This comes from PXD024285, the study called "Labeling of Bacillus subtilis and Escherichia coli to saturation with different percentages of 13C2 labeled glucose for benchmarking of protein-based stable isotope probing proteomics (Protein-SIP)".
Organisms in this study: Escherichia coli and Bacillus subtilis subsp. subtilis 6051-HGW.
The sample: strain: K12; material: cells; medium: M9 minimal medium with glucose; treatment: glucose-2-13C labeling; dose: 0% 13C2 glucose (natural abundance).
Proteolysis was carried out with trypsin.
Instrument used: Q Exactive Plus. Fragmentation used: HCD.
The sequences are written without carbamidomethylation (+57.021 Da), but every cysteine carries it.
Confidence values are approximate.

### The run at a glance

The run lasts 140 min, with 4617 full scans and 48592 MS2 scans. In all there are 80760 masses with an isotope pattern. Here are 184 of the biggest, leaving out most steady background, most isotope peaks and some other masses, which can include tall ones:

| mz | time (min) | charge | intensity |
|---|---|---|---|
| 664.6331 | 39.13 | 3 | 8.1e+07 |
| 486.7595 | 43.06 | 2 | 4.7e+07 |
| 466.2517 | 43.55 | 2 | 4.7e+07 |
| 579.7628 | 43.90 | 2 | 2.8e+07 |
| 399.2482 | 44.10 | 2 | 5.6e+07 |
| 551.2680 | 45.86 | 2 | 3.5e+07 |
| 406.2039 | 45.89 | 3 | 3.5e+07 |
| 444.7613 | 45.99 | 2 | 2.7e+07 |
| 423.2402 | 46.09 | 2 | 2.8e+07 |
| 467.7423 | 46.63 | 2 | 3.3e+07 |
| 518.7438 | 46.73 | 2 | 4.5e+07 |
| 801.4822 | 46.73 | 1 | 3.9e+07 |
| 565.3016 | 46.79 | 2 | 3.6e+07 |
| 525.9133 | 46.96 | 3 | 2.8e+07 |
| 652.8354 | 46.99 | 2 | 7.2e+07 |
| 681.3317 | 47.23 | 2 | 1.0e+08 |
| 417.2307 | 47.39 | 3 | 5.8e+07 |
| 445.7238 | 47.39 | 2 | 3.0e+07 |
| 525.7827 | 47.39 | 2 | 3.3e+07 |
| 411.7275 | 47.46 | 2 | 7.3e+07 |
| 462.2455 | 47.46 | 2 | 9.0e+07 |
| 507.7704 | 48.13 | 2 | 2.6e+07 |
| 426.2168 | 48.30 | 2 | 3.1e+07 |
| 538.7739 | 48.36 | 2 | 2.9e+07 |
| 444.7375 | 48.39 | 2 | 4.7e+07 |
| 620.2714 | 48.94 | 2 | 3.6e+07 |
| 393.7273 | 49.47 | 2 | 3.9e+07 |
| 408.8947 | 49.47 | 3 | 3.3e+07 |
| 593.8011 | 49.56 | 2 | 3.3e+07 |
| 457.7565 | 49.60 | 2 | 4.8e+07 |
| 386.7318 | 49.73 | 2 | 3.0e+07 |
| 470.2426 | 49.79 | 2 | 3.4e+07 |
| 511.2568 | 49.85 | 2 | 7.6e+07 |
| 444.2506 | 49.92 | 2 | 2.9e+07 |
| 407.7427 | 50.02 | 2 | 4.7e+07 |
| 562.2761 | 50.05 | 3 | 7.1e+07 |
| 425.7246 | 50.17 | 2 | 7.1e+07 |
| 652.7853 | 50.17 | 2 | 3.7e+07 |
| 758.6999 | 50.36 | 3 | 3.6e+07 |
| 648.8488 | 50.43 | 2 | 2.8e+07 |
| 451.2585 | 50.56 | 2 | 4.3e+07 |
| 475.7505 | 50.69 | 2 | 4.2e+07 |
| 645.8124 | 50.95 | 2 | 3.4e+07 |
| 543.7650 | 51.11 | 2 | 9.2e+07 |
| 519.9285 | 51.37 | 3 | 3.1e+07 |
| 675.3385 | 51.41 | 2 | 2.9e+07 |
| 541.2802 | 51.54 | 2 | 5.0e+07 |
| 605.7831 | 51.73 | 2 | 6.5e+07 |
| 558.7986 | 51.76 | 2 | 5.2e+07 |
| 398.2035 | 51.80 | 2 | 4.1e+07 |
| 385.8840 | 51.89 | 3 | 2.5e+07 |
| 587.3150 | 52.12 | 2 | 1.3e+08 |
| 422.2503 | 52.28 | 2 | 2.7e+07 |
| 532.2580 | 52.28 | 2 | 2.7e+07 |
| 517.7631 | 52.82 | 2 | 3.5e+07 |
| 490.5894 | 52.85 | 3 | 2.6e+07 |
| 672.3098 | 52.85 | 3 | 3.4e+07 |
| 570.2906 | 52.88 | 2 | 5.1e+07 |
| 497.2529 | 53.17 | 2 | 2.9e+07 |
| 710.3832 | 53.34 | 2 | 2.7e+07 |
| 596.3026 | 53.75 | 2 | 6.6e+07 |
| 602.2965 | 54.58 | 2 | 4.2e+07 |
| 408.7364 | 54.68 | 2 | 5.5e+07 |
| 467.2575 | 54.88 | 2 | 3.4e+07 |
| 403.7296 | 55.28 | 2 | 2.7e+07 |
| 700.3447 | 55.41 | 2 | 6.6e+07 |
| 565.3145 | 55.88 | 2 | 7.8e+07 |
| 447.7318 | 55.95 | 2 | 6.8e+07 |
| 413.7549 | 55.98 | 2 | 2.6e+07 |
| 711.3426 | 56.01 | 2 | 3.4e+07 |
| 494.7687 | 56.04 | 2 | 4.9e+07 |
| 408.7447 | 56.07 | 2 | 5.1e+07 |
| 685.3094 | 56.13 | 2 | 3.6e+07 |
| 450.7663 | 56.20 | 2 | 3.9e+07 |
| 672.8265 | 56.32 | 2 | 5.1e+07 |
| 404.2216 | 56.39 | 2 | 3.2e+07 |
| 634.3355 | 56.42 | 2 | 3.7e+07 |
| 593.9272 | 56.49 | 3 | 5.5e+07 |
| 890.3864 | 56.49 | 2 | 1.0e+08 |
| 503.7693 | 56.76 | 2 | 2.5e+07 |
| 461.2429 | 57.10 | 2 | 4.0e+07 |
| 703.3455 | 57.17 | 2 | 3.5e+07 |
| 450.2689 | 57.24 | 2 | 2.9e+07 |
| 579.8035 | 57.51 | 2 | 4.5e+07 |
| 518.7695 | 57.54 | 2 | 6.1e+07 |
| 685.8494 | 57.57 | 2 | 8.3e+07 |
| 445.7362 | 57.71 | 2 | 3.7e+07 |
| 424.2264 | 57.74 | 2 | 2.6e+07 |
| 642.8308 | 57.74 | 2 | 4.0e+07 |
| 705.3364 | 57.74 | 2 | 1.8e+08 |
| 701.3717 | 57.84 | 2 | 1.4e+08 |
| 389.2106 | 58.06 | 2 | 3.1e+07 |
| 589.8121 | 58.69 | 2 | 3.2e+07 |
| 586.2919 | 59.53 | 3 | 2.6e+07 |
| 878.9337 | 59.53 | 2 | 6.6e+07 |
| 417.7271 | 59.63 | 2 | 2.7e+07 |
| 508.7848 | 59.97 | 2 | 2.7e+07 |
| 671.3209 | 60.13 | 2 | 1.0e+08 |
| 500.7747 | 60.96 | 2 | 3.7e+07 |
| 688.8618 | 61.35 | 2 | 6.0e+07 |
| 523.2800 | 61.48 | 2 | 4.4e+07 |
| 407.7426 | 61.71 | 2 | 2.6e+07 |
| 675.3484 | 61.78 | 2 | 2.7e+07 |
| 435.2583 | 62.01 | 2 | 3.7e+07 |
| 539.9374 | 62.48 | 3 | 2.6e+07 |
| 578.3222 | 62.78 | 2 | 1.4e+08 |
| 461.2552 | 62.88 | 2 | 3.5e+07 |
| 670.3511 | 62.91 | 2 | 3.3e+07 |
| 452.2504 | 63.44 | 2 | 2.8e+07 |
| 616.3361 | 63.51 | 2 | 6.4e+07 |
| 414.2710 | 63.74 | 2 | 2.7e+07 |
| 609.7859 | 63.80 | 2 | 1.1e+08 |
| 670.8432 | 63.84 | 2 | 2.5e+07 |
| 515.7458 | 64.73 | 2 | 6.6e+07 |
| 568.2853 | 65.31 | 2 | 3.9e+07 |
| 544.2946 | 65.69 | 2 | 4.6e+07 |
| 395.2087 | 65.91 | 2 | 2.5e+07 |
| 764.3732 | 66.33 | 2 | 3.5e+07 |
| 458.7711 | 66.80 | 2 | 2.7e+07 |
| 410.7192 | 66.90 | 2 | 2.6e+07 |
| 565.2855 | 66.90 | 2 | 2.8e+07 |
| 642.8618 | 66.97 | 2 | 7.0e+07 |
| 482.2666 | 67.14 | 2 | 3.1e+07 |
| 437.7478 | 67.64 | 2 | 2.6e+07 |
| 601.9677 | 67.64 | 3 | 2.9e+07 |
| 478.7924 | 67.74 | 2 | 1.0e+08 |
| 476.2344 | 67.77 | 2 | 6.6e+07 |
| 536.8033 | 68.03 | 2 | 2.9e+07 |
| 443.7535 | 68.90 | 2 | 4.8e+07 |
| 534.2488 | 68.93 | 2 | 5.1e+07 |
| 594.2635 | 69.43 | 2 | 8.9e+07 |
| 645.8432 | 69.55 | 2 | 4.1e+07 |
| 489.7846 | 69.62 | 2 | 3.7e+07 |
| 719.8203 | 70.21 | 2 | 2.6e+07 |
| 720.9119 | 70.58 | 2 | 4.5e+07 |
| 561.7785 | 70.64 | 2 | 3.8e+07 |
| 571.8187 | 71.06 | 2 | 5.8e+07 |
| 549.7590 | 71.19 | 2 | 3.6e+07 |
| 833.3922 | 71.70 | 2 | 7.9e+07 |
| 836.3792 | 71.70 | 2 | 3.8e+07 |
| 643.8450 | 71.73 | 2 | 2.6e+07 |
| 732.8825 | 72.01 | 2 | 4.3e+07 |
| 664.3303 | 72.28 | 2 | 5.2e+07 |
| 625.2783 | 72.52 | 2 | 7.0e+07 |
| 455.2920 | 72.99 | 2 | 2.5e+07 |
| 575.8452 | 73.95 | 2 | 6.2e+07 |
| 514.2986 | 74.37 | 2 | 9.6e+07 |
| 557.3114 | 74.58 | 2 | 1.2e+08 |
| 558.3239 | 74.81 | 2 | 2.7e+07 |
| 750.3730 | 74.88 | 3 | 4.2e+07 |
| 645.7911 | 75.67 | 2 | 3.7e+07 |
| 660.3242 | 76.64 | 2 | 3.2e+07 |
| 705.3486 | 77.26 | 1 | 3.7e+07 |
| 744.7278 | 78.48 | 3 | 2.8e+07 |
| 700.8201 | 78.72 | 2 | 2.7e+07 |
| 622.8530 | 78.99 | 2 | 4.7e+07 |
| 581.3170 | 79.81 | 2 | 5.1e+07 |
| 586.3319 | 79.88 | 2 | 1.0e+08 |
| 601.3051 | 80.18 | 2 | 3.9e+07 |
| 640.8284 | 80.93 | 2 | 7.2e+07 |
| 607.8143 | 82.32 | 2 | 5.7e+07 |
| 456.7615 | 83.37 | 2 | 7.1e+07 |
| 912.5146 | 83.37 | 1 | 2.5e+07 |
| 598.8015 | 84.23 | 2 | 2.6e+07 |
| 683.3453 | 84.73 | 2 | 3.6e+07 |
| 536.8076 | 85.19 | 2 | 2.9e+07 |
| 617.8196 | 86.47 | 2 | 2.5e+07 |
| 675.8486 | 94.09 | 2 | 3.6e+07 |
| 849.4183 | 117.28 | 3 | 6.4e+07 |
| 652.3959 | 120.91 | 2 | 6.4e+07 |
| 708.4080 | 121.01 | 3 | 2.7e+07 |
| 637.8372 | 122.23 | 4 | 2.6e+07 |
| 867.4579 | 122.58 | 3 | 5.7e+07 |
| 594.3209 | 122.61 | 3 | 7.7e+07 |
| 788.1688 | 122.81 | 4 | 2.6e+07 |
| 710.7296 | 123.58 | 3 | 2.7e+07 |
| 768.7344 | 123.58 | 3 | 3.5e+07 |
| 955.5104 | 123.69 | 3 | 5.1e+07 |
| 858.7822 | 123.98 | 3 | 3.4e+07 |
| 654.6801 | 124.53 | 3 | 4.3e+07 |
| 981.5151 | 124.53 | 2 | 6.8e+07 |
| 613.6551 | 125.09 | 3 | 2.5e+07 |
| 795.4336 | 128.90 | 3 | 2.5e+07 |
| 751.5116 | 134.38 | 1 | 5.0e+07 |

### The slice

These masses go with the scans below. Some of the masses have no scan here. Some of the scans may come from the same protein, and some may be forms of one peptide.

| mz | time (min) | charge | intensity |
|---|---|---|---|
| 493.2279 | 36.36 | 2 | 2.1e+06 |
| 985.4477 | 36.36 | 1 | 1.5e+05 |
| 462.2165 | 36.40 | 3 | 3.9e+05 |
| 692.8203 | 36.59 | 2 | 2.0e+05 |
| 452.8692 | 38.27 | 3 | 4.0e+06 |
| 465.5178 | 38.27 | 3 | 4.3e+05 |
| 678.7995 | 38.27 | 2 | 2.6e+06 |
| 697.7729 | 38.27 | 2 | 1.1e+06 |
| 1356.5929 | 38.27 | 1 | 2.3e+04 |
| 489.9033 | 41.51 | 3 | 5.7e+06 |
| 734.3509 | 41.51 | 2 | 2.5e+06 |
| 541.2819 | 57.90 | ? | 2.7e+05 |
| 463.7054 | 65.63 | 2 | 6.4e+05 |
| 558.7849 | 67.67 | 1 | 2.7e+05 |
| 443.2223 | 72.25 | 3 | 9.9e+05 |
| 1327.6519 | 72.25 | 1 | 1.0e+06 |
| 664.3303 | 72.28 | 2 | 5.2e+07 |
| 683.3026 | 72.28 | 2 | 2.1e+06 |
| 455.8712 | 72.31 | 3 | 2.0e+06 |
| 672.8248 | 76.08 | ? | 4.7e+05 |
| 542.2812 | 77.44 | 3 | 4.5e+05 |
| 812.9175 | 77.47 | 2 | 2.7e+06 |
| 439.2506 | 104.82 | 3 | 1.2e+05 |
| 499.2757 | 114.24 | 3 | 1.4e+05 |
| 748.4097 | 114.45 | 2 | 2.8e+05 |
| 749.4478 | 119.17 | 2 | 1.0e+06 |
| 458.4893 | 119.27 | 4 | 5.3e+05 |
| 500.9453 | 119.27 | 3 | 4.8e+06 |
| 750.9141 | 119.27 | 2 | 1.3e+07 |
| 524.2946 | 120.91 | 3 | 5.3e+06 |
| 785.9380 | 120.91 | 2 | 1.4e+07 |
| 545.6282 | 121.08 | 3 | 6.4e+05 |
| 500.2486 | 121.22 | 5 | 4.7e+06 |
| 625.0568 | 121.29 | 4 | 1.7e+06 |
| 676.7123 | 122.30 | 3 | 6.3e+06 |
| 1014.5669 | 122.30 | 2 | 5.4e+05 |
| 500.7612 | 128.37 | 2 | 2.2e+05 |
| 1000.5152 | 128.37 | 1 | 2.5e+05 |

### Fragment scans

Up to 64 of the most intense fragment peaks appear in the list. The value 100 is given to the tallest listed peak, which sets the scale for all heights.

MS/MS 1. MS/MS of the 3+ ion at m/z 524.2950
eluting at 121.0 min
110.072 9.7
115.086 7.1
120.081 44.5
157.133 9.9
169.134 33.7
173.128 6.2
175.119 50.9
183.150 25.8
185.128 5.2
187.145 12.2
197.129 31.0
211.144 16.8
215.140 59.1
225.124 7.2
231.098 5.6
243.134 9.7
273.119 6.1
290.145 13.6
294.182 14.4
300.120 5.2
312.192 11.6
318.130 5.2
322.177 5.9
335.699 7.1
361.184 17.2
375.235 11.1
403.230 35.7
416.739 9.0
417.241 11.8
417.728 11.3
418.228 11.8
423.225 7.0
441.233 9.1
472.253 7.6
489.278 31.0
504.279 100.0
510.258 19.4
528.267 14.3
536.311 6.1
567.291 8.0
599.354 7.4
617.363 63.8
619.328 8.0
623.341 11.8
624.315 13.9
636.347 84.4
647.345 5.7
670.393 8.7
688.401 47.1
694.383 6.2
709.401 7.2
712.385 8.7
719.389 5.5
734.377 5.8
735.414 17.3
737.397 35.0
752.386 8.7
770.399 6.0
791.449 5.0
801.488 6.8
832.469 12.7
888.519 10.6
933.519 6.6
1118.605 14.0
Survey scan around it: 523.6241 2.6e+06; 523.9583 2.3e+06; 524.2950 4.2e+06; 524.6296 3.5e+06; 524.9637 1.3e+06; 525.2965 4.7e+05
Explained peaks: 504.279 (y4), 617.363 (y5), 215.140 (a2), 175.119 (y1), 688.401 (y6), 403.230 (y3), 183.150 (LP-CO internal), 211.144 (LP internal), 528.267 (PLTES internal), 1118.605 (y10), 290.145 (y2), 312.192 (a3), 888.519 (y8), 157.133 (LA-CO internal), 243.134 (b2), 441.233 (PLTE internal), 752.386 (b7-H2O), 670.393 (y6-H2O), 599.354 (y5-H2O), 225.124 (b2-H2O), 335.699 (y6-H2O++), 801.488 (y7), 273.119 (y2-NH3), 536.311 (b5-H2O), 770.399 (b7), 322.177 (b3-H2O), 231.098 (TE internal), 185.128 (LA internal), 300.120 (TES-H2O internal), 318.130 (TES internal)
Leading candidate: ELPLTESLALTIDR, very high, 99%
Protein: 2,3-bisphosphoglycerate-dependent phosphoglycerate mutase (gpmA, P62709)

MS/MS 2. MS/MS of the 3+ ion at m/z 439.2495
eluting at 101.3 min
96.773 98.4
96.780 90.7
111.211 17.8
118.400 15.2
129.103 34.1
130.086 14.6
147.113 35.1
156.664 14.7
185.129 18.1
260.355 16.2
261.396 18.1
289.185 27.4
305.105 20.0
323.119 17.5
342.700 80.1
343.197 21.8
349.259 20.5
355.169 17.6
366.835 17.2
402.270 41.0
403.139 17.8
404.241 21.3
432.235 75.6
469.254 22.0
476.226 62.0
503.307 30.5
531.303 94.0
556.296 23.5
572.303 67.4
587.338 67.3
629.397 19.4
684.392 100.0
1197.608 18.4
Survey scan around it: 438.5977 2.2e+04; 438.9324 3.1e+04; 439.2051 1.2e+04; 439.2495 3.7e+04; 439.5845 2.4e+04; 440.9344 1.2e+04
Explained peaks: 684.392 (y6), 531.303 (b5), 342.700 (y6++), 432.235 (b4), 587.338 (y5), 147.113 (y1), 129.103 (y1-H2O), 503.307 (a5), 404.241 (a4), 130.086 (y1-NH3)
Leading candidate: RGFAVTPPELTK, high, 90%
Protein: 2,3-bisphosphoglycerate-dependent phosphoglycerate mutase (gpmA, P62709)

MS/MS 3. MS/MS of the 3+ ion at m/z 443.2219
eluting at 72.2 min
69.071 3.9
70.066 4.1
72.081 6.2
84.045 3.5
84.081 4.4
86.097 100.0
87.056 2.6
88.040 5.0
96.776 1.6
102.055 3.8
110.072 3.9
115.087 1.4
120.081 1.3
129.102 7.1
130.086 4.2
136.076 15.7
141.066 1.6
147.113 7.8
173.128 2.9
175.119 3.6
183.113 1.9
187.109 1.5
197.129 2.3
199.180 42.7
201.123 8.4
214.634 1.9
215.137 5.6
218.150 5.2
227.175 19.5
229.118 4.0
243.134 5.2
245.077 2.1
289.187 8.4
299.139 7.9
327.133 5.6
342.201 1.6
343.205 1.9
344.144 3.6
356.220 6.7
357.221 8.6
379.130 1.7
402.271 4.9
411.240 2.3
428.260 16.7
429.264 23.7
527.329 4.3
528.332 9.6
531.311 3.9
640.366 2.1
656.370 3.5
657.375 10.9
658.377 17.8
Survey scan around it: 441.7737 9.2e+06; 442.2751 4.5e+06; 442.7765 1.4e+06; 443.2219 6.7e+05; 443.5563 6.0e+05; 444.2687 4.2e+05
Explained peaks: 86.097 (imm. L/I), 136.076 (imm. Y), 201.123 (y2-NH3), 289.187 (y3), 299.139 (a2), 147.113 (y1), 129.102 (y1-H2O), 327.133 (b2), 218.150 (y2), 88.040 (imm. D), 402.271 (y4), 84.081 (imm. K-NH3), 130.086 (y1-NH3), 531.311 (y5), 102.055 (imm. E), 84.045 (imm. E-H2O), 87.056 (imm. N)
Leading candidate: YYLGNADEIAAK, very high, 99%
Protein: 2,3-bisphosphoglycerate-dependent phosphoglycerate mutase (gpmA, P62709)
Another precursor seems to contribute: ILEVPVGR [z=2] - 175.119 (y1), 227.175 (b2), 356.220 (b3), 428.260 (y4), 527.329 (y5), 656.370 (y6)

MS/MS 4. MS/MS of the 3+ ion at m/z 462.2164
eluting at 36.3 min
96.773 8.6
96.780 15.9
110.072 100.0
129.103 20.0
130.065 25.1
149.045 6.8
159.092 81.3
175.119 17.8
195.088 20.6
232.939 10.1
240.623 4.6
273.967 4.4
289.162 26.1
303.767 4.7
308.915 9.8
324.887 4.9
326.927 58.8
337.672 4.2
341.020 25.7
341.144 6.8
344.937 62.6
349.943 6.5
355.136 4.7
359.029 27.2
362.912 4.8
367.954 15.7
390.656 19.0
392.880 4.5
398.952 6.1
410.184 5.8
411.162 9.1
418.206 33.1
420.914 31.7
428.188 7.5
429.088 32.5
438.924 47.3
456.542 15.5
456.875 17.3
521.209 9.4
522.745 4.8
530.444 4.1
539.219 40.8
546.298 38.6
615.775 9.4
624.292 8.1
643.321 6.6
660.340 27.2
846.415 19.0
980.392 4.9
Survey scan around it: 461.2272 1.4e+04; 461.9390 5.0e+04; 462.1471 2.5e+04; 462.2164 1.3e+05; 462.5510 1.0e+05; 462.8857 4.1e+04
Explained peaks: 110.072 (imm. H), 159.092 (imm. W), 539.219 (b5), 546.298 (y4), 418.206 (y3), 660.340 (y5), 289.162 (y2), 195.088 (b2), 846.415 (y6), 175.119 (y1), 456.875 (parent-NH3+++ isotope), 456.542 (parent-NH3+++), 615.775 (y10-NH3++), 521.209 (b5-H2O), 411.162 (b4), 624.292 (y10++), 643.321 (y5-NH3), 522.745 (y8-NH3++)
Leading candidate: HGESQWNKENR, very high, 99%
Protein: 2,3-bisphosphoglycerate-dependent phosphoglycerate mutase (gpmA, P62709)

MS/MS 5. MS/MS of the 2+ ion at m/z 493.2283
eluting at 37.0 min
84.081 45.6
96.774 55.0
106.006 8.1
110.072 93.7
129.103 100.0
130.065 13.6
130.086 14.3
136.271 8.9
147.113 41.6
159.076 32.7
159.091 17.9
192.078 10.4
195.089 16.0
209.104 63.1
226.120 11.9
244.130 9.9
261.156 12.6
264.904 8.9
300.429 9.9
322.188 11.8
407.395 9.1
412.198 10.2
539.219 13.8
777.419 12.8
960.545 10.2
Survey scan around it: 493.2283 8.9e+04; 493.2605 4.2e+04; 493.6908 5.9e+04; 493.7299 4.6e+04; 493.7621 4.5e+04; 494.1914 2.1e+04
Relative to scan 4, this peptide measures about 399.19 Da lighter. The peaks in common include scan 4's b2 and b5. Shifted by that mass: scan 4's y4 to 147.113 (y1 here), y5 to 261.156 (y2 here).
Explained peaks: 129.103 (y1-H2O), 110.072 (imm. H), 84.081 (imm. K-NH3), 147.113 (y1), 159.091 (imm. W), 195.089 (b2), 130.086 (y1-NH3), 539.219 (b5), 261.156 (y2), 244.130 (y2-NH3)
Leading candidate: HGESQWNK, very high, 99%
Protein: 2,3-bisphosphoglycerate-dependent phosphoglycerate mutase (gpmA, P62709)

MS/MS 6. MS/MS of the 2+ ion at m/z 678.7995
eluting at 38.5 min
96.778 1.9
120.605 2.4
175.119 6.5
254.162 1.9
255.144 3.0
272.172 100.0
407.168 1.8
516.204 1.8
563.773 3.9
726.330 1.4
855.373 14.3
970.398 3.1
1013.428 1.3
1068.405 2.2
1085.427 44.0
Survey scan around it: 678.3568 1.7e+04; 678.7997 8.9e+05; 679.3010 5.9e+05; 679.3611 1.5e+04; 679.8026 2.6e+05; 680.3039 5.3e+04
Explained peaks: 272.172 (y2), 1085.427 (b9), 175.119 (y1), 563.773 (y9++), 970.398 (b8), 255.144 (y2-NH3), 1068.405 (b9-NH3), 254.162 (y2-H2O), 407.168 (PGHD internal), 516.204 (b4)
Leading candidate: DDERYPGHDPR, very high, 99%
Protein: 2,3-bisphosphoglycerate-dependent phosphoglycerate mutase (gpmA, P62709)

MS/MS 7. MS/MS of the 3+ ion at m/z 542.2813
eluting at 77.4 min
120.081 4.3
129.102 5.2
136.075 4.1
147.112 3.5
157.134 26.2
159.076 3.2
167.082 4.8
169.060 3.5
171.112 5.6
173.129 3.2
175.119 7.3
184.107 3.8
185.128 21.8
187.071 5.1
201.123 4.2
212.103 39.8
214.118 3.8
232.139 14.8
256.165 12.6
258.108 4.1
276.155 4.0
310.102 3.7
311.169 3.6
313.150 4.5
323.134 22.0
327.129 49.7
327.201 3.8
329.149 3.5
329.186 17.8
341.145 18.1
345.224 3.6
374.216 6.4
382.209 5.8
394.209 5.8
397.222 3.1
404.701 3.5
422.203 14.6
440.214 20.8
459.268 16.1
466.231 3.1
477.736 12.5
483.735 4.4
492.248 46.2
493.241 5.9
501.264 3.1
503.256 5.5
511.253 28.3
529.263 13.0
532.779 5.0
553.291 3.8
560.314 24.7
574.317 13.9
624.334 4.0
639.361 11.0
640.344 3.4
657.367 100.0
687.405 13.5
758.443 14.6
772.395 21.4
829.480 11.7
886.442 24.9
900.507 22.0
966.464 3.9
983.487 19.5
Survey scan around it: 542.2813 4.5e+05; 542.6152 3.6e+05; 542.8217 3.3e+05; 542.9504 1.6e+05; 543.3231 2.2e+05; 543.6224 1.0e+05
Explained peaks: 657.367 (y6), 327.129 (PND internal), 492.248 (y9++), 212.103 (PN internal), 511.253 (b6-H2O), 886.442 (y8), 560.314 (y5), 772.395 (y7), 440.214 (b5-H2O), 983.487 (y9), 341.145 (b4-H2O), 329.186 (y6++), 459.268 (y4), 232.139 (y2), 529.263 (b6), 639.361 (y6-H2O), 175.119 (y1), 171.112 (VA internal), 187.071 (b2), 313.150 (PTN internal), 483.735 (y9-NH3++), 201.123 (TV internal), 258.108 (b3), 624.334 (b7-H2O), 966.464 (y9-NH3), 184.107 (PN-CO internal), 345.224 (y3), 169.060 (b2-H2O), 640.344 (y6-NH3), 159.076 (a2), 173.129 (TV-CO internal), 501.264 (a6)
Leading candidate: EGATVAIPNDPTNLGR, very high, 99%
Protein: Lipoprotein 28 (nlpA, Q8XC50)
Another precursor seems to contribute: ALAAALGQIEK [z=2] - 147.112 (y1), 185.128 (b2), 256.165 (b3), 276.155 (y2), 327.201 (b4), 574.317 (y5), 687.405 (y6), 758.443 (y7), 829.480 (y8)

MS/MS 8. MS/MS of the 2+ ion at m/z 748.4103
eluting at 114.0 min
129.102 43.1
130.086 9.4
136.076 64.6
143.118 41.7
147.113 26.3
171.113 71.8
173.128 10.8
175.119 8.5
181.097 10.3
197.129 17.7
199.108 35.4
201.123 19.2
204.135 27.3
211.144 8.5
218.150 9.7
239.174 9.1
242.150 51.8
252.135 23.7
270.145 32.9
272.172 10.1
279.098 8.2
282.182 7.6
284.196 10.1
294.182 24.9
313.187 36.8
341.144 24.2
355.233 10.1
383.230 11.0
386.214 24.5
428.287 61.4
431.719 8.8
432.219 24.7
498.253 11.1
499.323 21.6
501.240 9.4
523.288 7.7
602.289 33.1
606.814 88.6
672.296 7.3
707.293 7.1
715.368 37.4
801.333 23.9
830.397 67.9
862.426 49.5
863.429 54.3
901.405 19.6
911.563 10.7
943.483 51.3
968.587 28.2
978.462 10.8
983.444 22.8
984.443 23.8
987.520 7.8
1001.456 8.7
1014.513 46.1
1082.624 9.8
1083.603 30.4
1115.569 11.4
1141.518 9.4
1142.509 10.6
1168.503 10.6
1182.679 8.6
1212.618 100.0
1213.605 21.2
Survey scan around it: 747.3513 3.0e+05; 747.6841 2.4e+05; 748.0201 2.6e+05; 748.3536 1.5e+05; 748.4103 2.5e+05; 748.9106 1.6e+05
Explained peaks: 1212.618 (y11), 606.814 (y11++), 171.113 (b2), 830.397 (y7), 943.483 (y8), 1014.513 (y9), 143.118 (a2), 715.368 (y6), 602.289 (y5), 270.145 (PTA internal), 386.214 (y3), 252.135 (PTA-H2O internal), 1115.569 (y10), 498.253 (PTALD internal), 383.230 (LPTA internal), 272.172 (y2), 284.196 (b3), 501.240 (y4), 175.119 (y1)
Leading candidate: GLLPTALDITDNPR, very high, 99%
Protein: Lipoprotein 28 (nlpA, Q8XC50)

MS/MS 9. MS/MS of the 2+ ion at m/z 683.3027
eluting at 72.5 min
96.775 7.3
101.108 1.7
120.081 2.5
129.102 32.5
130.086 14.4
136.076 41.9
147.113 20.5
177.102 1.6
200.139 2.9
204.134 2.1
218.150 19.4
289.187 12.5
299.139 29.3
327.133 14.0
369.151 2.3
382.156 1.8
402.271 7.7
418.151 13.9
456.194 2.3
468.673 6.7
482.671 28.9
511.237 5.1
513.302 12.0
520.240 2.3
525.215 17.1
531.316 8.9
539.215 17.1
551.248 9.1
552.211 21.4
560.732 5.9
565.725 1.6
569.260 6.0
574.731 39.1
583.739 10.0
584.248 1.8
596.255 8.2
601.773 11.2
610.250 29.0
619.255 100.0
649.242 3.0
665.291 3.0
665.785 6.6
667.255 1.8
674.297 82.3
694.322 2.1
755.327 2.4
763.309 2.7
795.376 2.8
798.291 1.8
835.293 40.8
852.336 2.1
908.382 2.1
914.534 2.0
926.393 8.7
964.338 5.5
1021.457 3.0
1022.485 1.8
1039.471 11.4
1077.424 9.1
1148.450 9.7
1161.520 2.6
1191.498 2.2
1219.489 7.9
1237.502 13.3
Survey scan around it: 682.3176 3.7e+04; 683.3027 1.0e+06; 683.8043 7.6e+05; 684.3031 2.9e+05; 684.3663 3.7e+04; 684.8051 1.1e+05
Against scan 3, this peptide measures about 37.95 Da heavier. Recurring here: scan 3's b2, y1, y2, y3, y4 and y5.
Explained peaks: 674.297 (parent-H2O++), 136.076 (imm. Y), 835.293 (b7), 129.102 (y1-H2O), 299.139 (a2), 147.113 (y1), 218.150 (y2), 130.086 (y1-NH3), 327.133 (b2), 289.187 (y3), 513.302 (y5-H2O), 1039.471 (y10), 601.773 (y11++), 1148.450 (b10), 1077.424 (b9), 531.316 (y5), 926.393 (y9), 1219.489 (b11), 402.271 (y4), 964.338 (b8), 511.237 (y10-H2O++), 665.291 (b6-NH3), 1021.457 (y10-H2O), 200.139 (y2-H2O), 755.327 (y7), 520.240 (y10++), 1191.498 (a11), 908.382 (y9-H2O), 852.336 (y8-NH3), 667.255 (y6-NH3), 101.108 (imm. K)
Leading candidate: YYLGNADEIAAK with a calcium ion in place of two protons (+37.947 Da); the site is not settled, high, 90%
Protein: 2,3-bisphosphoglycerate-dependent phosphoglycerate mutase (gpmA, P62709)

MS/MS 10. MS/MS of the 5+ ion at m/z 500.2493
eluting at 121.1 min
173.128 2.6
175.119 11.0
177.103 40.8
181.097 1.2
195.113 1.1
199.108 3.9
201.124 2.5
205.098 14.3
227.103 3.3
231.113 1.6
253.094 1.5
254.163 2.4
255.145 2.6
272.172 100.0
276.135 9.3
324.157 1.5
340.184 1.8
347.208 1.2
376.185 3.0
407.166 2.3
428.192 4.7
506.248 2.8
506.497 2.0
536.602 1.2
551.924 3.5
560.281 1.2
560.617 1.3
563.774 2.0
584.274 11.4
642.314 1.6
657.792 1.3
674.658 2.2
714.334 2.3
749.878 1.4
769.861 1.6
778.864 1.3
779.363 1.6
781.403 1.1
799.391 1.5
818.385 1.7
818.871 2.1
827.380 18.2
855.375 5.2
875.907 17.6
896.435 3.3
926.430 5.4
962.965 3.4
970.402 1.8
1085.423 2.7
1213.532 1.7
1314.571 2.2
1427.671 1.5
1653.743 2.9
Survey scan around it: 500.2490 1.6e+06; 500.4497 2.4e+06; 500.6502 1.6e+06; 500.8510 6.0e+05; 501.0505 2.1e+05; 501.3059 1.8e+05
Relative to scan 6, this peptide measures about 1140.63 Da heavier. Shared peaks include that scan's y1, y2 and y9++.
Explained peaks: 272.172 (y2), 177.103 (a2), 205.098 (b2), 175.119 (y1), 276.135 (b3), 199.108 (TP internal), 962.965 (y16++), 227.103 (PE internal), 376.185 (y9+++), 506.248 (y4-H2O), 173.128 (VT-CO internal), 255.145 (y2-NH3), 201.124 (VT internal), 254.163 (y2-H2O), 407.166 (PGHD internal), 674.658 (y17+++), 563.774 (y9++), 642.314 (y16+++), 324.157 (PPE internal), 253.094 (HD internal), 181.097 (TP-H2O internal), 195.113 (PP internal)
Leading candidate: GFAVTPPELTKDDERYPGHDPR, high, 90%
Protein: 2,3-bisphosphoglycerate-dependent phosphoglycerate mutase (gpmA, P62709)

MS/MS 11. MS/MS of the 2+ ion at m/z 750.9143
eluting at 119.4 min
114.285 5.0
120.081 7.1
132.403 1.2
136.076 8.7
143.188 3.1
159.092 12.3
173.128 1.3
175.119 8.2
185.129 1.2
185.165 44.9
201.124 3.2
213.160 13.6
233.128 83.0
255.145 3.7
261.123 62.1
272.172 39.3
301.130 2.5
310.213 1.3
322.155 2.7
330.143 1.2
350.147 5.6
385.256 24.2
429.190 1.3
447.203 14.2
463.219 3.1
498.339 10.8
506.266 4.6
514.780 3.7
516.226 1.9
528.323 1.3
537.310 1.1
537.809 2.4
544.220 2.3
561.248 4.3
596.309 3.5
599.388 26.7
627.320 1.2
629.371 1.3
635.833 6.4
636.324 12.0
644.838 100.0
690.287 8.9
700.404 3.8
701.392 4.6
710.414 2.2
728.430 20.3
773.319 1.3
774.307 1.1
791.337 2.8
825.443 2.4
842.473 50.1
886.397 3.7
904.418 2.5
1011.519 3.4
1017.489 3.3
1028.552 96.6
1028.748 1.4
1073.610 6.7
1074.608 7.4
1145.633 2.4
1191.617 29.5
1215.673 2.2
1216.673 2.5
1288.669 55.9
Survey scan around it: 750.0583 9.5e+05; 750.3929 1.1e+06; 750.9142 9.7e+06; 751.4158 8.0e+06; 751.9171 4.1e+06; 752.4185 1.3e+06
Explained peaks: 644.838 (y10++), 1028.552 (y8), 233.128 (PY-CO internal), 261.123 (PY internal), 1288.669 (y10), 842.473 (y7), 185.165 (a2), 272.172 (y2), 1191.617 (y9), 599.388 (y5), 385.256 (y3), 728.430 (y6), 447.203 (PYW internal), 213.160 (b2), 159.092 (imm. W), 636.324 (y10-NH3++), 498.339 (y4), 690.287 (PYWNE internal), 136.076 (imm. Y), 175.119 (y1), 635.833 (y10-H2O++), 506.266 (y8-NH3++), 561.248 (PYWN internal), 514.780 (y8++), 255.145 (y2-NH3), 596.309 (y9++), 1011.519 (y8-NH3), 791.337 (PYWNET internal), 301.130 (WN internal), 825.443 (y7-NH3), 710.414 (y6-H2O), 310.213 (b3)
Leading candidate: VIPYWNETILPR, very high, 99%
Protein: 2,3-bisphosphoglycerate-dependent phosphoglycerate mutase (gpmA, P62709)

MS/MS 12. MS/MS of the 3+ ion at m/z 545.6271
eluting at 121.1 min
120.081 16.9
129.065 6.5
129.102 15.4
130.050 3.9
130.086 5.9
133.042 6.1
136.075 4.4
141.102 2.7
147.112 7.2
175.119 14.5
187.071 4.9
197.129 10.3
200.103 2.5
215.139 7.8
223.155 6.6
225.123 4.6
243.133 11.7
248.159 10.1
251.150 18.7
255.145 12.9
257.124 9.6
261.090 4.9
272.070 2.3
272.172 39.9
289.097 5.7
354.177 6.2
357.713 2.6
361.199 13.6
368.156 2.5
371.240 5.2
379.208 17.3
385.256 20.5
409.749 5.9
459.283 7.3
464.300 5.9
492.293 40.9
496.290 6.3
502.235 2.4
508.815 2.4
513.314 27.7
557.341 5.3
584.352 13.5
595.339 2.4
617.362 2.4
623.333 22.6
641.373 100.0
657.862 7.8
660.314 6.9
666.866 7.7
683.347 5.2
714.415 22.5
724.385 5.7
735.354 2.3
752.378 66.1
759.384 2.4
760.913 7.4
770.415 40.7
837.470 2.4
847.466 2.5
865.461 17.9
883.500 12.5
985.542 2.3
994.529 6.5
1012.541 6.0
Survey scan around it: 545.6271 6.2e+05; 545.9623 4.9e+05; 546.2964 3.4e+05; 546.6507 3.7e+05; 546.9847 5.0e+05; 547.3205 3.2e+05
Explained peaks: 641.373 (y6), 752.378 (b6), 492.293 (b4), 770.415 (y7), 272.172 (y2), 513.314 (y4), 623.333 (b5), 385.256 (y3), 251.150 (b2), 865.461 (b7), 379.208 (b3), 175.119 (y1), 361.199 (b3-H2O), 584.352 (y5), 255.145 (y2-NH3), 883.500 (y8), 243.133 (EL internal), 257.124 (GAQ internal), 215.139 (EL-CO internal), 223.155 (a2), 994.529 (y9-H2O), 129.065 (GA internal), 496.290 (y4-NH3), 1012.541 (y9), 464.300 (a4), 724.385 (a6), 187.071 (EG internal), 261.090 (ME internal), 225.123 (EL-H2O internal), 200.103 (AQ internal), 837.470 (a7), 502.235 (QIME internal), 595.339 (a5), 735.354 (b6-NH3)
Leading candidate: HLQIMELEGAQLPR, very high, 99%
Protein: Lipoprotein 28 (nlpA, Q8XC50)

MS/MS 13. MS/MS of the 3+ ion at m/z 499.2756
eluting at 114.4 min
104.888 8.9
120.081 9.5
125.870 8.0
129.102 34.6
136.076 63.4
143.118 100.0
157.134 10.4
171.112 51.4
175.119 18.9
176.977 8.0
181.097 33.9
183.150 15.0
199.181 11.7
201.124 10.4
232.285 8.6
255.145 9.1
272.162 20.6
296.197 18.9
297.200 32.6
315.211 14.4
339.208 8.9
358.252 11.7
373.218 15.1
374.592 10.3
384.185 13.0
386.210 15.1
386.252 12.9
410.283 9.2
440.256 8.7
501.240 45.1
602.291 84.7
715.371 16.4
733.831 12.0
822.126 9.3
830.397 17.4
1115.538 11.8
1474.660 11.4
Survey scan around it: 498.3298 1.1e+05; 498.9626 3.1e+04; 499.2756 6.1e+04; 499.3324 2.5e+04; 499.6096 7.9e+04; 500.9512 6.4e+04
Same neutral mass as scan 8, at another charge and at about the same time. The peaks in common include scan 8's b2, y1, y3, y4, y5, y6 and y7.
Explained peaks: 143.118 (a2), 602.291 (y5), 171.112 (b2), 501.240 (y4), 175.119 (y1), 830.397 (y7), 715.371 (y6), 386.210 (y3), 255.145 (y2-NH3)
Leading candidate: GLLPTALDITDNPR, very high, 99%
Protein: Lipoprotein 28 (nlpA, Q8XC50)

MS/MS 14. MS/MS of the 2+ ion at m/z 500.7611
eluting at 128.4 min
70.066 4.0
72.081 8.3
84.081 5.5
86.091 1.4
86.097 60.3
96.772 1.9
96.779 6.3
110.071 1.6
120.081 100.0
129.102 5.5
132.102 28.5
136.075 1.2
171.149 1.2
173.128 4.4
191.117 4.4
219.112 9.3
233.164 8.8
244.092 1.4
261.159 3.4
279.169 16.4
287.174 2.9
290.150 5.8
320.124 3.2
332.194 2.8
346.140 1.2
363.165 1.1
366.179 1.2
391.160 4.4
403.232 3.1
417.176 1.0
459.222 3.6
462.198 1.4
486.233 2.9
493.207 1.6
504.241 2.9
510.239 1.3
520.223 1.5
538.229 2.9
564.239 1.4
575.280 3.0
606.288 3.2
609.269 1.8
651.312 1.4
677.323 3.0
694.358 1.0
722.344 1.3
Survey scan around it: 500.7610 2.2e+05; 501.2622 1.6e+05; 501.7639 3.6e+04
Explained peaks: 120.081 (imm. F), 86.097 (imm. L/I), 132.102 (y1), 279.169 (y2), 219.112 (AF internal), 233.164 (a2), 290.150 (AFA internal), 191.117 (AF-CO internal), 391.160 (FGDA internal), 261.159 (b2), 320.124 (FGD internal), 486.233 (b5-H2O), 504.241 (b5), 332.194 (y3-H2O), 244.092 (GDA internal), 651.312 (b6), 722.344 (b7), 366.179 (FAF internal)
Leading candidate: LFGDAFAFI, very high, 99%
Protein: NAD(P)H-flavin reductase (fre, P0AEN3)

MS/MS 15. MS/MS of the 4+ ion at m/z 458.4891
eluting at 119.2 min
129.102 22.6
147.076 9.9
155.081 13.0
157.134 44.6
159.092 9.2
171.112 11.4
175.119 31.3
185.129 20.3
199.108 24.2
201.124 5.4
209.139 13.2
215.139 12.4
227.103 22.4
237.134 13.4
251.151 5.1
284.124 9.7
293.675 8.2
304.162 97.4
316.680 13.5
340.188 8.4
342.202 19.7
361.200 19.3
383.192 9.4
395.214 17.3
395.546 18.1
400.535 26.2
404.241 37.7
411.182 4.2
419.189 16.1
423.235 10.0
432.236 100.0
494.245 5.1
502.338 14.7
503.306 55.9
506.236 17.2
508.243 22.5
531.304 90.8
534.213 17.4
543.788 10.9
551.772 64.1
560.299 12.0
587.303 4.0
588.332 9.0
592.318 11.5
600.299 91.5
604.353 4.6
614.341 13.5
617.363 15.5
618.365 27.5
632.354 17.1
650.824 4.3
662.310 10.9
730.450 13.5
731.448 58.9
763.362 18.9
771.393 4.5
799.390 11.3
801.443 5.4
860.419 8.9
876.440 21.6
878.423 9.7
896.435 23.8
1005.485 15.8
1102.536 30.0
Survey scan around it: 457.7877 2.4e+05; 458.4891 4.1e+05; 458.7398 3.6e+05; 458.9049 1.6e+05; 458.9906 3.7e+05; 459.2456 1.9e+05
Against scan 2, this peptide measures about 515.20 Da heavier. Shared peaks include scan 2's b4 and b5. Shifted by that mass, divided by the ion's charge: scan 2's y1 to 662.310 (y5 here), y5 to 1102.536 (y9 here), y6++ to 600.299 (y10++ here).
Explained peaks: 432.236 (b4), 304.162 (y2), 600.299 (y10++), 531.304 (b5), 551.772 (y9++), 503.306 (a5), 404.241 (a4), 175.119 (y1), 1102.536 (y9), 400.535 (y10+++), 199.108 (TP internal), 227.103 (PE internal), 876.440 (y7), 361.200 (b3), 763.362 (y6), 534.213 (y4), 632.354 (b6), 419.189 (y3), 1005.485 (y8), 614.341 (b6-H2O), 316.680 (b6++), 215.139 (LT internal), 171.112 (AV internal), 662.310 (y5), 340.188 (PEL internal), 201.124 (VT internal), 494.245 (y8-H2O++), 604.353 (a6), 650.824 (y11++)
Leading candidate: RGFAVTPPELTKDDER, very high, 99%
Protein: 2,3-bisphosphoglycerate-dependent phosphoglycerate mutase (gpmA, P62709)

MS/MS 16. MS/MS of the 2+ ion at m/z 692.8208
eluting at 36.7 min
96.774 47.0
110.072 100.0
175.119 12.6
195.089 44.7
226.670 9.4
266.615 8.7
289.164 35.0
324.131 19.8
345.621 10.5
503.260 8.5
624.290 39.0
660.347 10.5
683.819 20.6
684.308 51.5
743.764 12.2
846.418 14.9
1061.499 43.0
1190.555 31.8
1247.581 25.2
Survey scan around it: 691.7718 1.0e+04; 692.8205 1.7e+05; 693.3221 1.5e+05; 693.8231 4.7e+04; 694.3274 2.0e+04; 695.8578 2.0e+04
The same neutral mass as scan 4, at another charge and at about the same time. Recurring here: scan 4's b2, y1, y2, y5, y6 and y10++.
Explained peaks: 110.072 (imm. H), 684.308 (parent-NH3++), 195.089 (b2), 1061.499 (y8), 624.290 (y10++), 289.164 (y2), 1190.555 (y9), 1247.581 (y10), 683.819 (parent-H2O++), 324.131 (b3), 846.418 (y6), 175.119 (y1), 660.347 (y5)
Leading candidate: HGESQWNKENR, very high, 99%
Protein: 2,3-bisphosphoglycerate-dependent phosphoglycerate mutase (gpmA, P62709)

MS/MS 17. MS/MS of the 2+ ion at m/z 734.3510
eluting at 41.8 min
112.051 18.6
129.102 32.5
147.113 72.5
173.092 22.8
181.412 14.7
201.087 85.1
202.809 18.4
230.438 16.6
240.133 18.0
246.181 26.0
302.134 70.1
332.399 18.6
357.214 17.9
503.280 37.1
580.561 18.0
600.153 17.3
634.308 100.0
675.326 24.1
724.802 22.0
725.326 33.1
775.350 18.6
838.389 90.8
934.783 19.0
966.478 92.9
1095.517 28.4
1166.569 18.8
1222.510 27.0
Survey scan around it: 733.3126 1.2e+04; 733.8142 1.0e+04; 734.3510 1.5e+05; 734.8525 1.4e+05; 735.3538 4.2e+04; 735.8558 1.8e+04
Explained peaks: 634.308 (y11++), 966.478 (y8), 838.389 (y7), 201.087 (b2), 147.113 (y1), 302.134 (b3), 503.280 (y4), 129.102 (y1-H2O), 1095.517 (y9), 1222.510 (b11), 246.181 (y2), 675.326 (y6), 173.092 (a2), 1166.569 (y10), 775.350 (b7-H2O), 357.214 (y3-NH3)
Leading candidate: AETAEKYGDEQVK, very high, 99%
Protein: 2,3-bisphosphoglycerate-dependent phosphoglycerate mutase (gpmA, P62709)

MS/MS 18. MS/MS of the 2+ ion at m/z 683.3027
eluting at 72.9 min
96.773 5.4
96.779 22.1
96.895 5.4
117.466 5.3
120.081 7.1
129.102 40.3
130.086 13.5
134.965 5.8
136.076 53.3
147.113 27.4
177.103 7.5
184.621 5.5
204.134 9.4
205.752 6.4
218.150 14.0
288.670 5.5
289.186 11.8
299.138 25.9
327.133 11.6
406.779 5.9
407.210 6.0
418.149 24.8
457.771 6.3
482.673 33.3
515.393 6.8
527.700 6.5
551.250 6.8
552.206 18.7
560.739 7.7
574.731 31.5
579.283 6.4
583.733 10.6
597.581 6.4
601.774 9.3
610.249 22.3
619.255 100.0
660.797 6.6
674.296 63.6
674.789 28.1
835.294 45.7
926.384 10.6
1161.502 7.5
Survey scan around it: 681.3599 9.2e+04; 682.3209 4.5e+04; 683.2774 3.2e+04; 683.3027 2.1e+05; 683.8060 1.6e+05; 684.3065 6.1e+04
Same precursor as scan 9 and at about the same time. Recurring here: that scan's b2, b7, y1, y2, y3, y9 and y11++.
Explained peaks: 674.296 (parent-H2O++), 136.076 (imm. Y), 835.294 (b7), 129.102 (y1-H2O), 674.789 (parent-NH3++), 147.113 (y1), 299.138 (a2), 218.150 (y2), 130.086 (y1-NH3), 289.186 (y3), 327.133 (b2), 926.384 (y9), 601.774 (y11++)
Leading candidate: YYLGNADEIAAK with a calcium ion in place of two protons (+37.947 Da); the site is not settled, high, 90%
Protein: 2,3-bisphosphoglycerate-dependent phosphoglycerate mutase (gpmA, P62709)

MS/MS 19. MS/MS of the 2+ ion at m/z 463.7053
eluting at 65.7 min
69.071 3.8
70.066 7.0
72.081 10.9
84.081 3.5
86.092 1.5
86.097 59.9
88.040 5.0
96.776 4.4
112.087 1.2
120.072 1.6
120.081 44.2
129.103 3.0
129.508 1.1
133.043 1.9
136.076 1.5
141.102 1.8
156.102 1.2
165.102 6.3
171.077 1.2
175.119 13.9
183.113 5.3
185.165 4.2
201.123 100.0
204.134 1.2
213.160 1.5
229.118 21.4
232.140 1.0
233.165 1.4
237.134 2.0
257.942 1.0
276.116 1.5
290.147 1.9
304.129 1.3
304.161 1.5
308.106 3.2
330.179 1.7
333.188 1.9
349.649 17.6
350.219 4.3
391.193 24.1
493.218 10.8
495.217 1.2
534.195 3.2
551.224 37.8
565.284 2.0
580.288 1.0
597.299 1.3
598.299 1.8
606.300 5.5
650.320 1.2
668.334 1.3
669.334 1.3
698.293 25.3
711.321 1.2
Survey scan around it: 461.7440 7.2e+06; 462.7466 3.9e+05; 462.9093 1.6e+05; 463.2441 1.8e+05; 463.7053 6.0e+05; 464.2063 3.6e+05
Explained peaks: 201.123 (a2), 86.097 (imm. L/I), 120.081 (imm. F), 551.224 (y4), 698.293 (y5), 391.193 (y3), 229.118 (b2), 349.649 (y5++), 175.119 (y1), 88.040 (a1), 308.106 (FC internal), 534.195 (y4-NH3), 133.043 (imm. C(cam)), 304.161 (y2), 276.116 (y4++), 112.087 (imm. R-NH3)
Leading candidate: DLFCSER, very high, 99%
Protein: NAD(P)H-flavin reductase (fre, P0AEN3)
Another precursor seems to contribute: EVRPDAIICTGR [z=3] - 232.140 (y2), 333.188 (y3), 493.218 (y4), 597.299 (b5), 606.300 (y5), 668.334 (b6)

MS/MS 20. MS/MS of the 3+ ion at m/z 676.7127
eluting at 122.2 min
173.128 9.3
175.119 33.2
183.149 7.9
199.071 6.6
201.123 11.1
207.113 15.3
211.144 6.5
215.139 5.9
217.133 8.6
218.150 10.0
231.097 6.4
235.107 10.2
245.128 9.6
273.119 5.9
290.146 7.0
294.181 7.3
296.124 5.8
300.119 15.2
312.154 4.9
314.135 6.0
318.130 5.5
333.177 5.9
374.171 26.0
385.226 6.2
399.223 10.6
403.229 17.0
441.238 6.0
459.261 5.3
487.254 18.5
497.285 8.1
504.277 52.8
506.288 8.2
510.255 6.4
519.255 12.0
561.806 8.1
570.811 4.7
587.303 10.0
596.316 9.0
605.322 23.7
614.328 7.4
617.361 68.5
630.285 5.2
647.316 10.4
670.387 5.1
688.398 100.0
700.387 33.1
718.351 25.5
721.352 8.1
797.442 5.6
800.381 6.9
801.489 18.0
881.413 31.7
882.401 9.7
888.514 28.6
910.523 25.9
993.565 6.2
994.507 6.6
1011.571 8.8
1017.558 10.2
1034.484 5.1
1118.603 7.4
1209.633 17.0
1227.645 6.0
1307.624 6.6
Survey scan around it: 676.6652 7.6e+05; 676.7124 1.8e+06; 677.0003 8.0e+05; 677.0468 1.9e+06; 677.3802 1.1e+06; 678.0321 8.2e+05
Compared with scan 1, the neutral mass is about 457.25 Da heavier. The peaks in common include scan 1's y2, y3, y4, y5, y6, y7, y8 and y10. Shifted by that mass: scan 1's b2 to 700.387 (b6 here), b7 to 1227.645 (b11 here).
Explained peaks: 688.398 (y6), 617.361 (y5), 504.277 (y4), 175.119 (y1), 700.387 (b6), 888.514 (y8), 910.523 (b8), 605.322 (b11-H2O++), 487.254 (y4-NH3), 801.489 (y7), 1209.633 (b11-H2O), 403.229 (y3), 300.119 (TES-H2O internal), 201.123 (b2), 399.223 (b7++), 1017.558 (y9), 587.303 (b5), 173.128 (a2), 1011.571 (b9), 506.288 (b9++), 561.806 (b10-H2O++), 497.285 (b9-H2O++), 183.149 (LP-CO internal), 614.328 (b11++), 1118.603 (y10), 290.146 (y2), 211.144 (LP internal), 231.097 (TE internal), 993.565 (b9-H2O), 1227.645 (b11), 441.238 (b4-NH3), 273.119 (y2-NH3), 215.139 (LT internal), 797.442 (b7), 318.130 (TES internal), 670.387 (y6-H2O), 312.154 (b3-H2O), 570.811 (b10++)
Leading candidate: LSEKELPLTESLALTIDR, very high, 99%
Protein: 2,3-bisphosphoglycerate-dependent phosphoglycerate mutase (gpmA, P62709)

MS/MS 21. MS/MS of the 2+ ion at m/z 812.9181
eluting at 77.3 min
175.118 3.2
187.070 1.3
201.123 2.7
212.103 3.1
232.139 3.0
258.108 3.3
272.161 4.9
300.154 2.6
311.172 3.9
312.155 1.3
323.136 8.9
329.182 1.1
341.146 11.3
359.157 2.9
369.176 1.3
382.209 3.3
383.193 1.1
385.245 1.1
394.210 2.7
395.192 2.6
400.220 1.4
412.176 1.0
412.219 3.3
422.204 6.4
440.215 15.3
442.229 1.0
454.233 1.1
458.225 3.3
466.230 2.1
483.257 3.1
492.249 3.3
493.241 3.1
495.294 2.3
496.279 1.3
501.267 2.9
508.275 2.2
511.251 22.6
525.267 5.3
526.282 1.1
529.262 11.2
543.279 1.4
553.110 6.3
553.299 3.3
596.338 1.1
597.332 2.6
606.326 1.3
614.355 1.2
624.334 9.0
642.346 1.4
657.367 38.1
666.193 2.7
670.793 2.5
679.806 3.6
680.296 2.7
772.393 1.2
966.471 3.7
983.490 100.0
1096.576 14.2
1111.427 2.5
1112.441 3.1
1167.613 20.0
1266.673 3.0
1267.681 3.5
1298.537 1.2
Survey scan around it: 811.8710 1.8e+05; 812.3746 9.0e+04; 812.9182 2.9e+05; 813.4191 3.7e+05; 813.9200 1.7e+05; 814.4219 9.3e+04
Same neutral mass as scan 7, in a different charge state and at about the same time. Shared peaks include that scan's b3, b6, y1, y2, y6, y7, y9 and y9++.
Explained peaks: 983.490 (y9), 657.367 (y6), 511.251 (b6-H2O), 1167.613 (y11), 440.215 (b5-H2O), 1096.576 (y10), 341.146 (b4-H2O), 529.262 (b6), 624.334 (b7-H2O), 272.161 (ATV internal), 311.172 (TNL-H2O internal), 966.471 (y9-NH3), 1267.681 (y12 isotope), 492.249 (y9++), 258.108 (b3), 458.225 (b5), 175.118 (y1), 212.103 (PN internal), 483.257 (PTNLG internal), 1266.673 (y12), 232.139 (y2), 359.157 (b4), 501.267 (a6), 201.123 (TV internal), 642.346 (b7), 187.070 (b2), 614.355 (a7), 772.393 (y7), 385.245 (TVAI internal), 329.182 (TNL internal)
Leading candidate: EGATVAIPNDPTNLGR, very high, 99%
Protein: Lipoprotein 28 (nlpA, Q8XC50)

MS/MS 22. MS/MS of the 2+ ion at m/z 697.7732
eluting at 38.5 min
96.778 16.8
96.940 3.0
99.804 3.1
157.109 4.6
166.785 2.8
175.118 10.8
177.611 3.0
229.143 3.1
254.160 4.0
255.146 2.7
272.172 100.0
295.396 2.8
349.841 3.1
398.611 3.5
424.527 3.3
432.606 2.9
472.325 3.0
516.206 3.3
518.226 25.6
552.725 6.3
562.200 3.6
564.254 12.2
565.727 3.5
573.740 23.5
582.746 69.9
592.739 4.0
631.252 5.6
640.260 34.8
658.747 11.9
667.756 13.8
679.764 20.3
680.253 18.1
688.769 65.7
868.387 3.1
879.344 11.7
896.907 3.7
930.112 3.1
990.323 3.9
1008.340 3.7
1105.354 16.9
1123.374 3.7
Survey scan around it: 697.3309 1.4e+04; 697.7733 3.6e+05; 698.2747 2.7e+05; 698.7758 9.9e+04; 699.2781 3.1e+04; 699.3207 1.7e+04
Relative to scan 6, the neutral mass is about 37.95 Da heavier. The peaks in common include scan 6's b4, y1 and y2. Moved by the same mass, divided by the ion's charge: that scan's b9 to 1123.374, y9++ to 582.746.
Explained peaks: 272.172 (y2), 582.746 (y9++), 688.769 (parent-H2O++), 640.260 (y10++), 518.226 (y8++), 573.740 (y9-H2O++), 879.344 (y7), 175.118 (y1), 631.252 (y10-H2O++), 157.109 (y1-H2O), 254.160 (y2-H2O), 1123.374 (b9), 562.200 (y4), 516.206 (b4), 255.146 (y2-NH3)
Leading candidate: DDERYPGHDPR with a calcium ion in place of two protons (+37.947 Da) (unlocalised), high, 90%
Protein: 2,3-bisphosphoglycerate-dependent phosphoglycerate mutase (gpmA, P62709)

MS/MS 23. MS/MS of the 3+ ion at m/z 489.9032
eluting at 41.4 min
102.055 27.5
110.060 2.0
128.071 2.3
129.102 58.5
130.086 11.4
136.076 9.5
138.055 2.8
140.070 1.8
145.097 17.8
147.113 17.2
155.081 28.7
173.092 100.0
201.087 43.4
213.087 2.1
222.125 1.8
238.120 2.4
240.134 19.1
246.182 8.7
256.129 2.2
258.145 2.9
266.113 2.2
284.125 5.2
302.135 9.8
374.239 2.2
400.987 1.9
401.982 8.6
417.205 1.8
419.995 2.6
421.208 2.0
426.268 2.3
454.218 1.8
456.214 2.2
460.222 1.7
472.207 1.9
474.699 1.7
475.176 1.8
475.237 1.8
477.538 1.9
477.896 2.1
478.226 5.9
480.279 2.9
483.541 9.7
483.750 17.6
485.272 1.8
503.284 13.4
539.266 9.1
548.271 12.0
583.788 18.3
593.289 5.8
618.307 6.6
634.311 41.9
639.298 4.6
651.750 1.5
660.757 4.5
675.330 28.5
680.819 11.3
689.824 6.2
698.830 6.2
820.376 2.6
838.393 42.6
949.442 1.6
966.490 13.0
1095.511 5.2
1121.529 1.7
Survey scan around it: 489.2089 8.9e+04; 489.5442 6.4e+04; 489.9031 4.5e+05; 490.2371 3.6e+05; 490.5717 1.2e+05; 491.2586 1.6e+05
The same neutral mass as scan 17, at another charge and at about the same time. Shared peaks include that scan's b3, y1, y2, y4, y6, y7, y8 and y11++.
Explained peaks: 173.092 (a2), 129.102 (y1-H2O), 201.087 (b2), 838.393 (y7), 634.311 (y11++), 675.330 (y6), 102.055 (imm. E), 240.134 (EK-H2O internal), 583.788 (y10++), 483.750 (y8++), 147.113 (y1), 503.284 (y4), 966.490 (y8), 548.271 (y9++), 130.086 (y1-NH3), 302.135 (b3), 136.076 (imm. Y), 539.266 (y9-H2O++), 246.182 (y2), 618.307 (y5), 698.830 (y12++), 689.824 (y12-H2O++), 284.125 (b3-H2O), 258.145 (EK internal), 820.376 (y7-H2O), 374.239 (y3), 421.208 (EKY internal), 472.207 (DEQV internal), 485.272 (y4-H2O), 475.237 (y8-NH3++), 474.699 (b9-NH3++)
Leading candidate: AETAEKYGDEQVK, very high, 99%
Protein: 2,3-bisphosphoglycerate-dependent phosphoglycerate mutase (gpmA, P62709)

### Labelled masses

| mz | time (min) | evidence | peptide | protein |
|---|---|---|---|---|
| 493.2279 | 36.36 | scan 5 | HGESQWNK | gpmA |
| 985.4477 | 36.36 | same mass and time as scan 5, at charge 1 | HGESQWNK | gpmA |
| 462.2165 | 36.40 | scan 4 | HGESQWNKENR | gpmA |
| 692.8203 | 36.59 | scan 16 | HGESQWNKENR | gpmA |
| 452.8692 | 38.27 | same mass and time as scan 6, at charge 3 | DDERYPGHDPR | gpmA |
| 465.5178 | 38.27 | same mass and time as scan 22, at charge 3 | DDERYPGHDPR with a calcium ion in place of two protons (+37.947 Da); the site is not settled | gpmA |
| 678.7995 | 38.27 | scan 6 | DDERYPGHDPR | gpmA |
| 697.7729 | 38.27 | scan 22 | DDERYPGHDPR plus a calcium ion in place of two protons (+37.947 Da), site not determined | gpmA |
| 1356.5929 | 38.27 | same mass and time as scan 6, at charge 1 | DDERYPGHDPR | gpmA |
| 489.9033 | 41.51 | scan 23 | AETAEKYGDEQVK | gpmA |
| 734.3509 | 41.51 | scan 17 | AETAEKYGDEQVK | gpmA |
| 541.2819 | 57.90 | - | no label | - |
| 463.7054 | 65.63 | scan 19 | DLFCSER | fre |
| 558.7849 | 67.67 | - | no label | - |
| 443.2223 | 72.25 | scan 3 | YYLGNADEIAAK | gpmA |
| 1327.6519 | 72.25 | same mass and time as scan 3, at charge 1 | YYLGNADEIAAK | gpmA |
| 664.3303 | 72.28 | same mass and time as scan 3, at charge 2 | YYLGNADEIAAK | gpmA |
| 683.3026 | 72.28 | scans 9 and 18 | YYLGNADEIAAK and a calcium ion in place of two protons (+37.947 Da), position not fixed by the fragments | gpmA |
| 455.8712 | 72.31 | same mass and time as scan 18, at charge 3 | YYLGNADEIAAK and a calcium ion in place of two protons (+37.947 Da), position not fixed by the fragments | gpmA |
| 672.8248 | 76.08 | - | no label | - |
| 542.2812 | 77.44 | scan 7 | EGATVAIPNDPTNLGR | nlpA |
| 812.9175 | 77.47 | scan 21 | EGATVAIPNDPTNLGR | nlpA |
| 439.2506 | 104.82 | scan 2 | RGFAVTPPELTK | gpmA |
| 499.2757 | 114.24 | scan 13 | GLLPTALDITDNPR | nlpA |
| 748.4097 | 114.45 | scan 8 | GLLPTALDITDNPR | nlpA |
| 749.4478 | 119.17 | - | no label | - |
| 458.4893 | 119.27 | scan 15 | RGFAVTPPELTKDDER | gpmA |
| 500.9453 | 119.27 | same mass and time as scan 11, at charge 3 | VIPYWNETILPR | gpmA |
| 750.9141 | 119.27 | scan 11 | VIPYWNETILPR | gpmA |
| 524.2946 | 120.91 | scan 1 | ELPLTESLALTIDR | gpmA |
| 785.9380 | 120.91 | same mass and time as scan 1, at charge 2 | ELPLTESLALTIDR | gpmA |
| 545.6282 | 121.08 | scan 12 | HLQIMELEGAQLPR | nlpA |
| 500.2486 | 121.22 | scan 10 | GFAVTPPELTKDDERYPGHDPR | gpmA |
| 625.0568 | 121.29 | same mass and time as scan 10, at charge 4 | GFAVTPPELTKDDERYPGHDPR | gpmA |
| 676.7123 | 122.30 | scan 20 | LSEKELPLTESLALTIDR | gpmA |
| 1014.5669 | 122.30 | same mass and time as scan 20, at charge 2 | LSEKELPLTESLALTIDR | gpmA |
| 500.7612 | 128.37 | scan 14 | LFGDAFAFI | fre |
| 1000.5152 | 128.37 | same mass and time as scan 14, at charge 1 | LFGDAFAFI | fre |

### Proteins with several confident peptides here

- Scans 1, 2, 3, 4, 5, 6, 9, 10, 11, 15, 16, 17, 18, 20, 22 and 23: 11 peptides of 2,3-bisphosphoglycerate-dependent phosphoglycerate mutase (gpmA, P62709). These scans cover residues 11-21, 101-113, 117-139, 143-172 and 228-239 of its 250 residues.
- Scans 7, 8, 12, 13 and 21: 3 peptides of Lipoprotein 28 (nlpA, Q8XC50). These scans cover residues 130-145 and 163-190 of its 272 residues.
- Scans 14 and 19: 2 peptides of NAD(P)H-flavin reductase (fre, P0AEN3). These scans cover residues 212-218 and 225-233 of its 233 residues.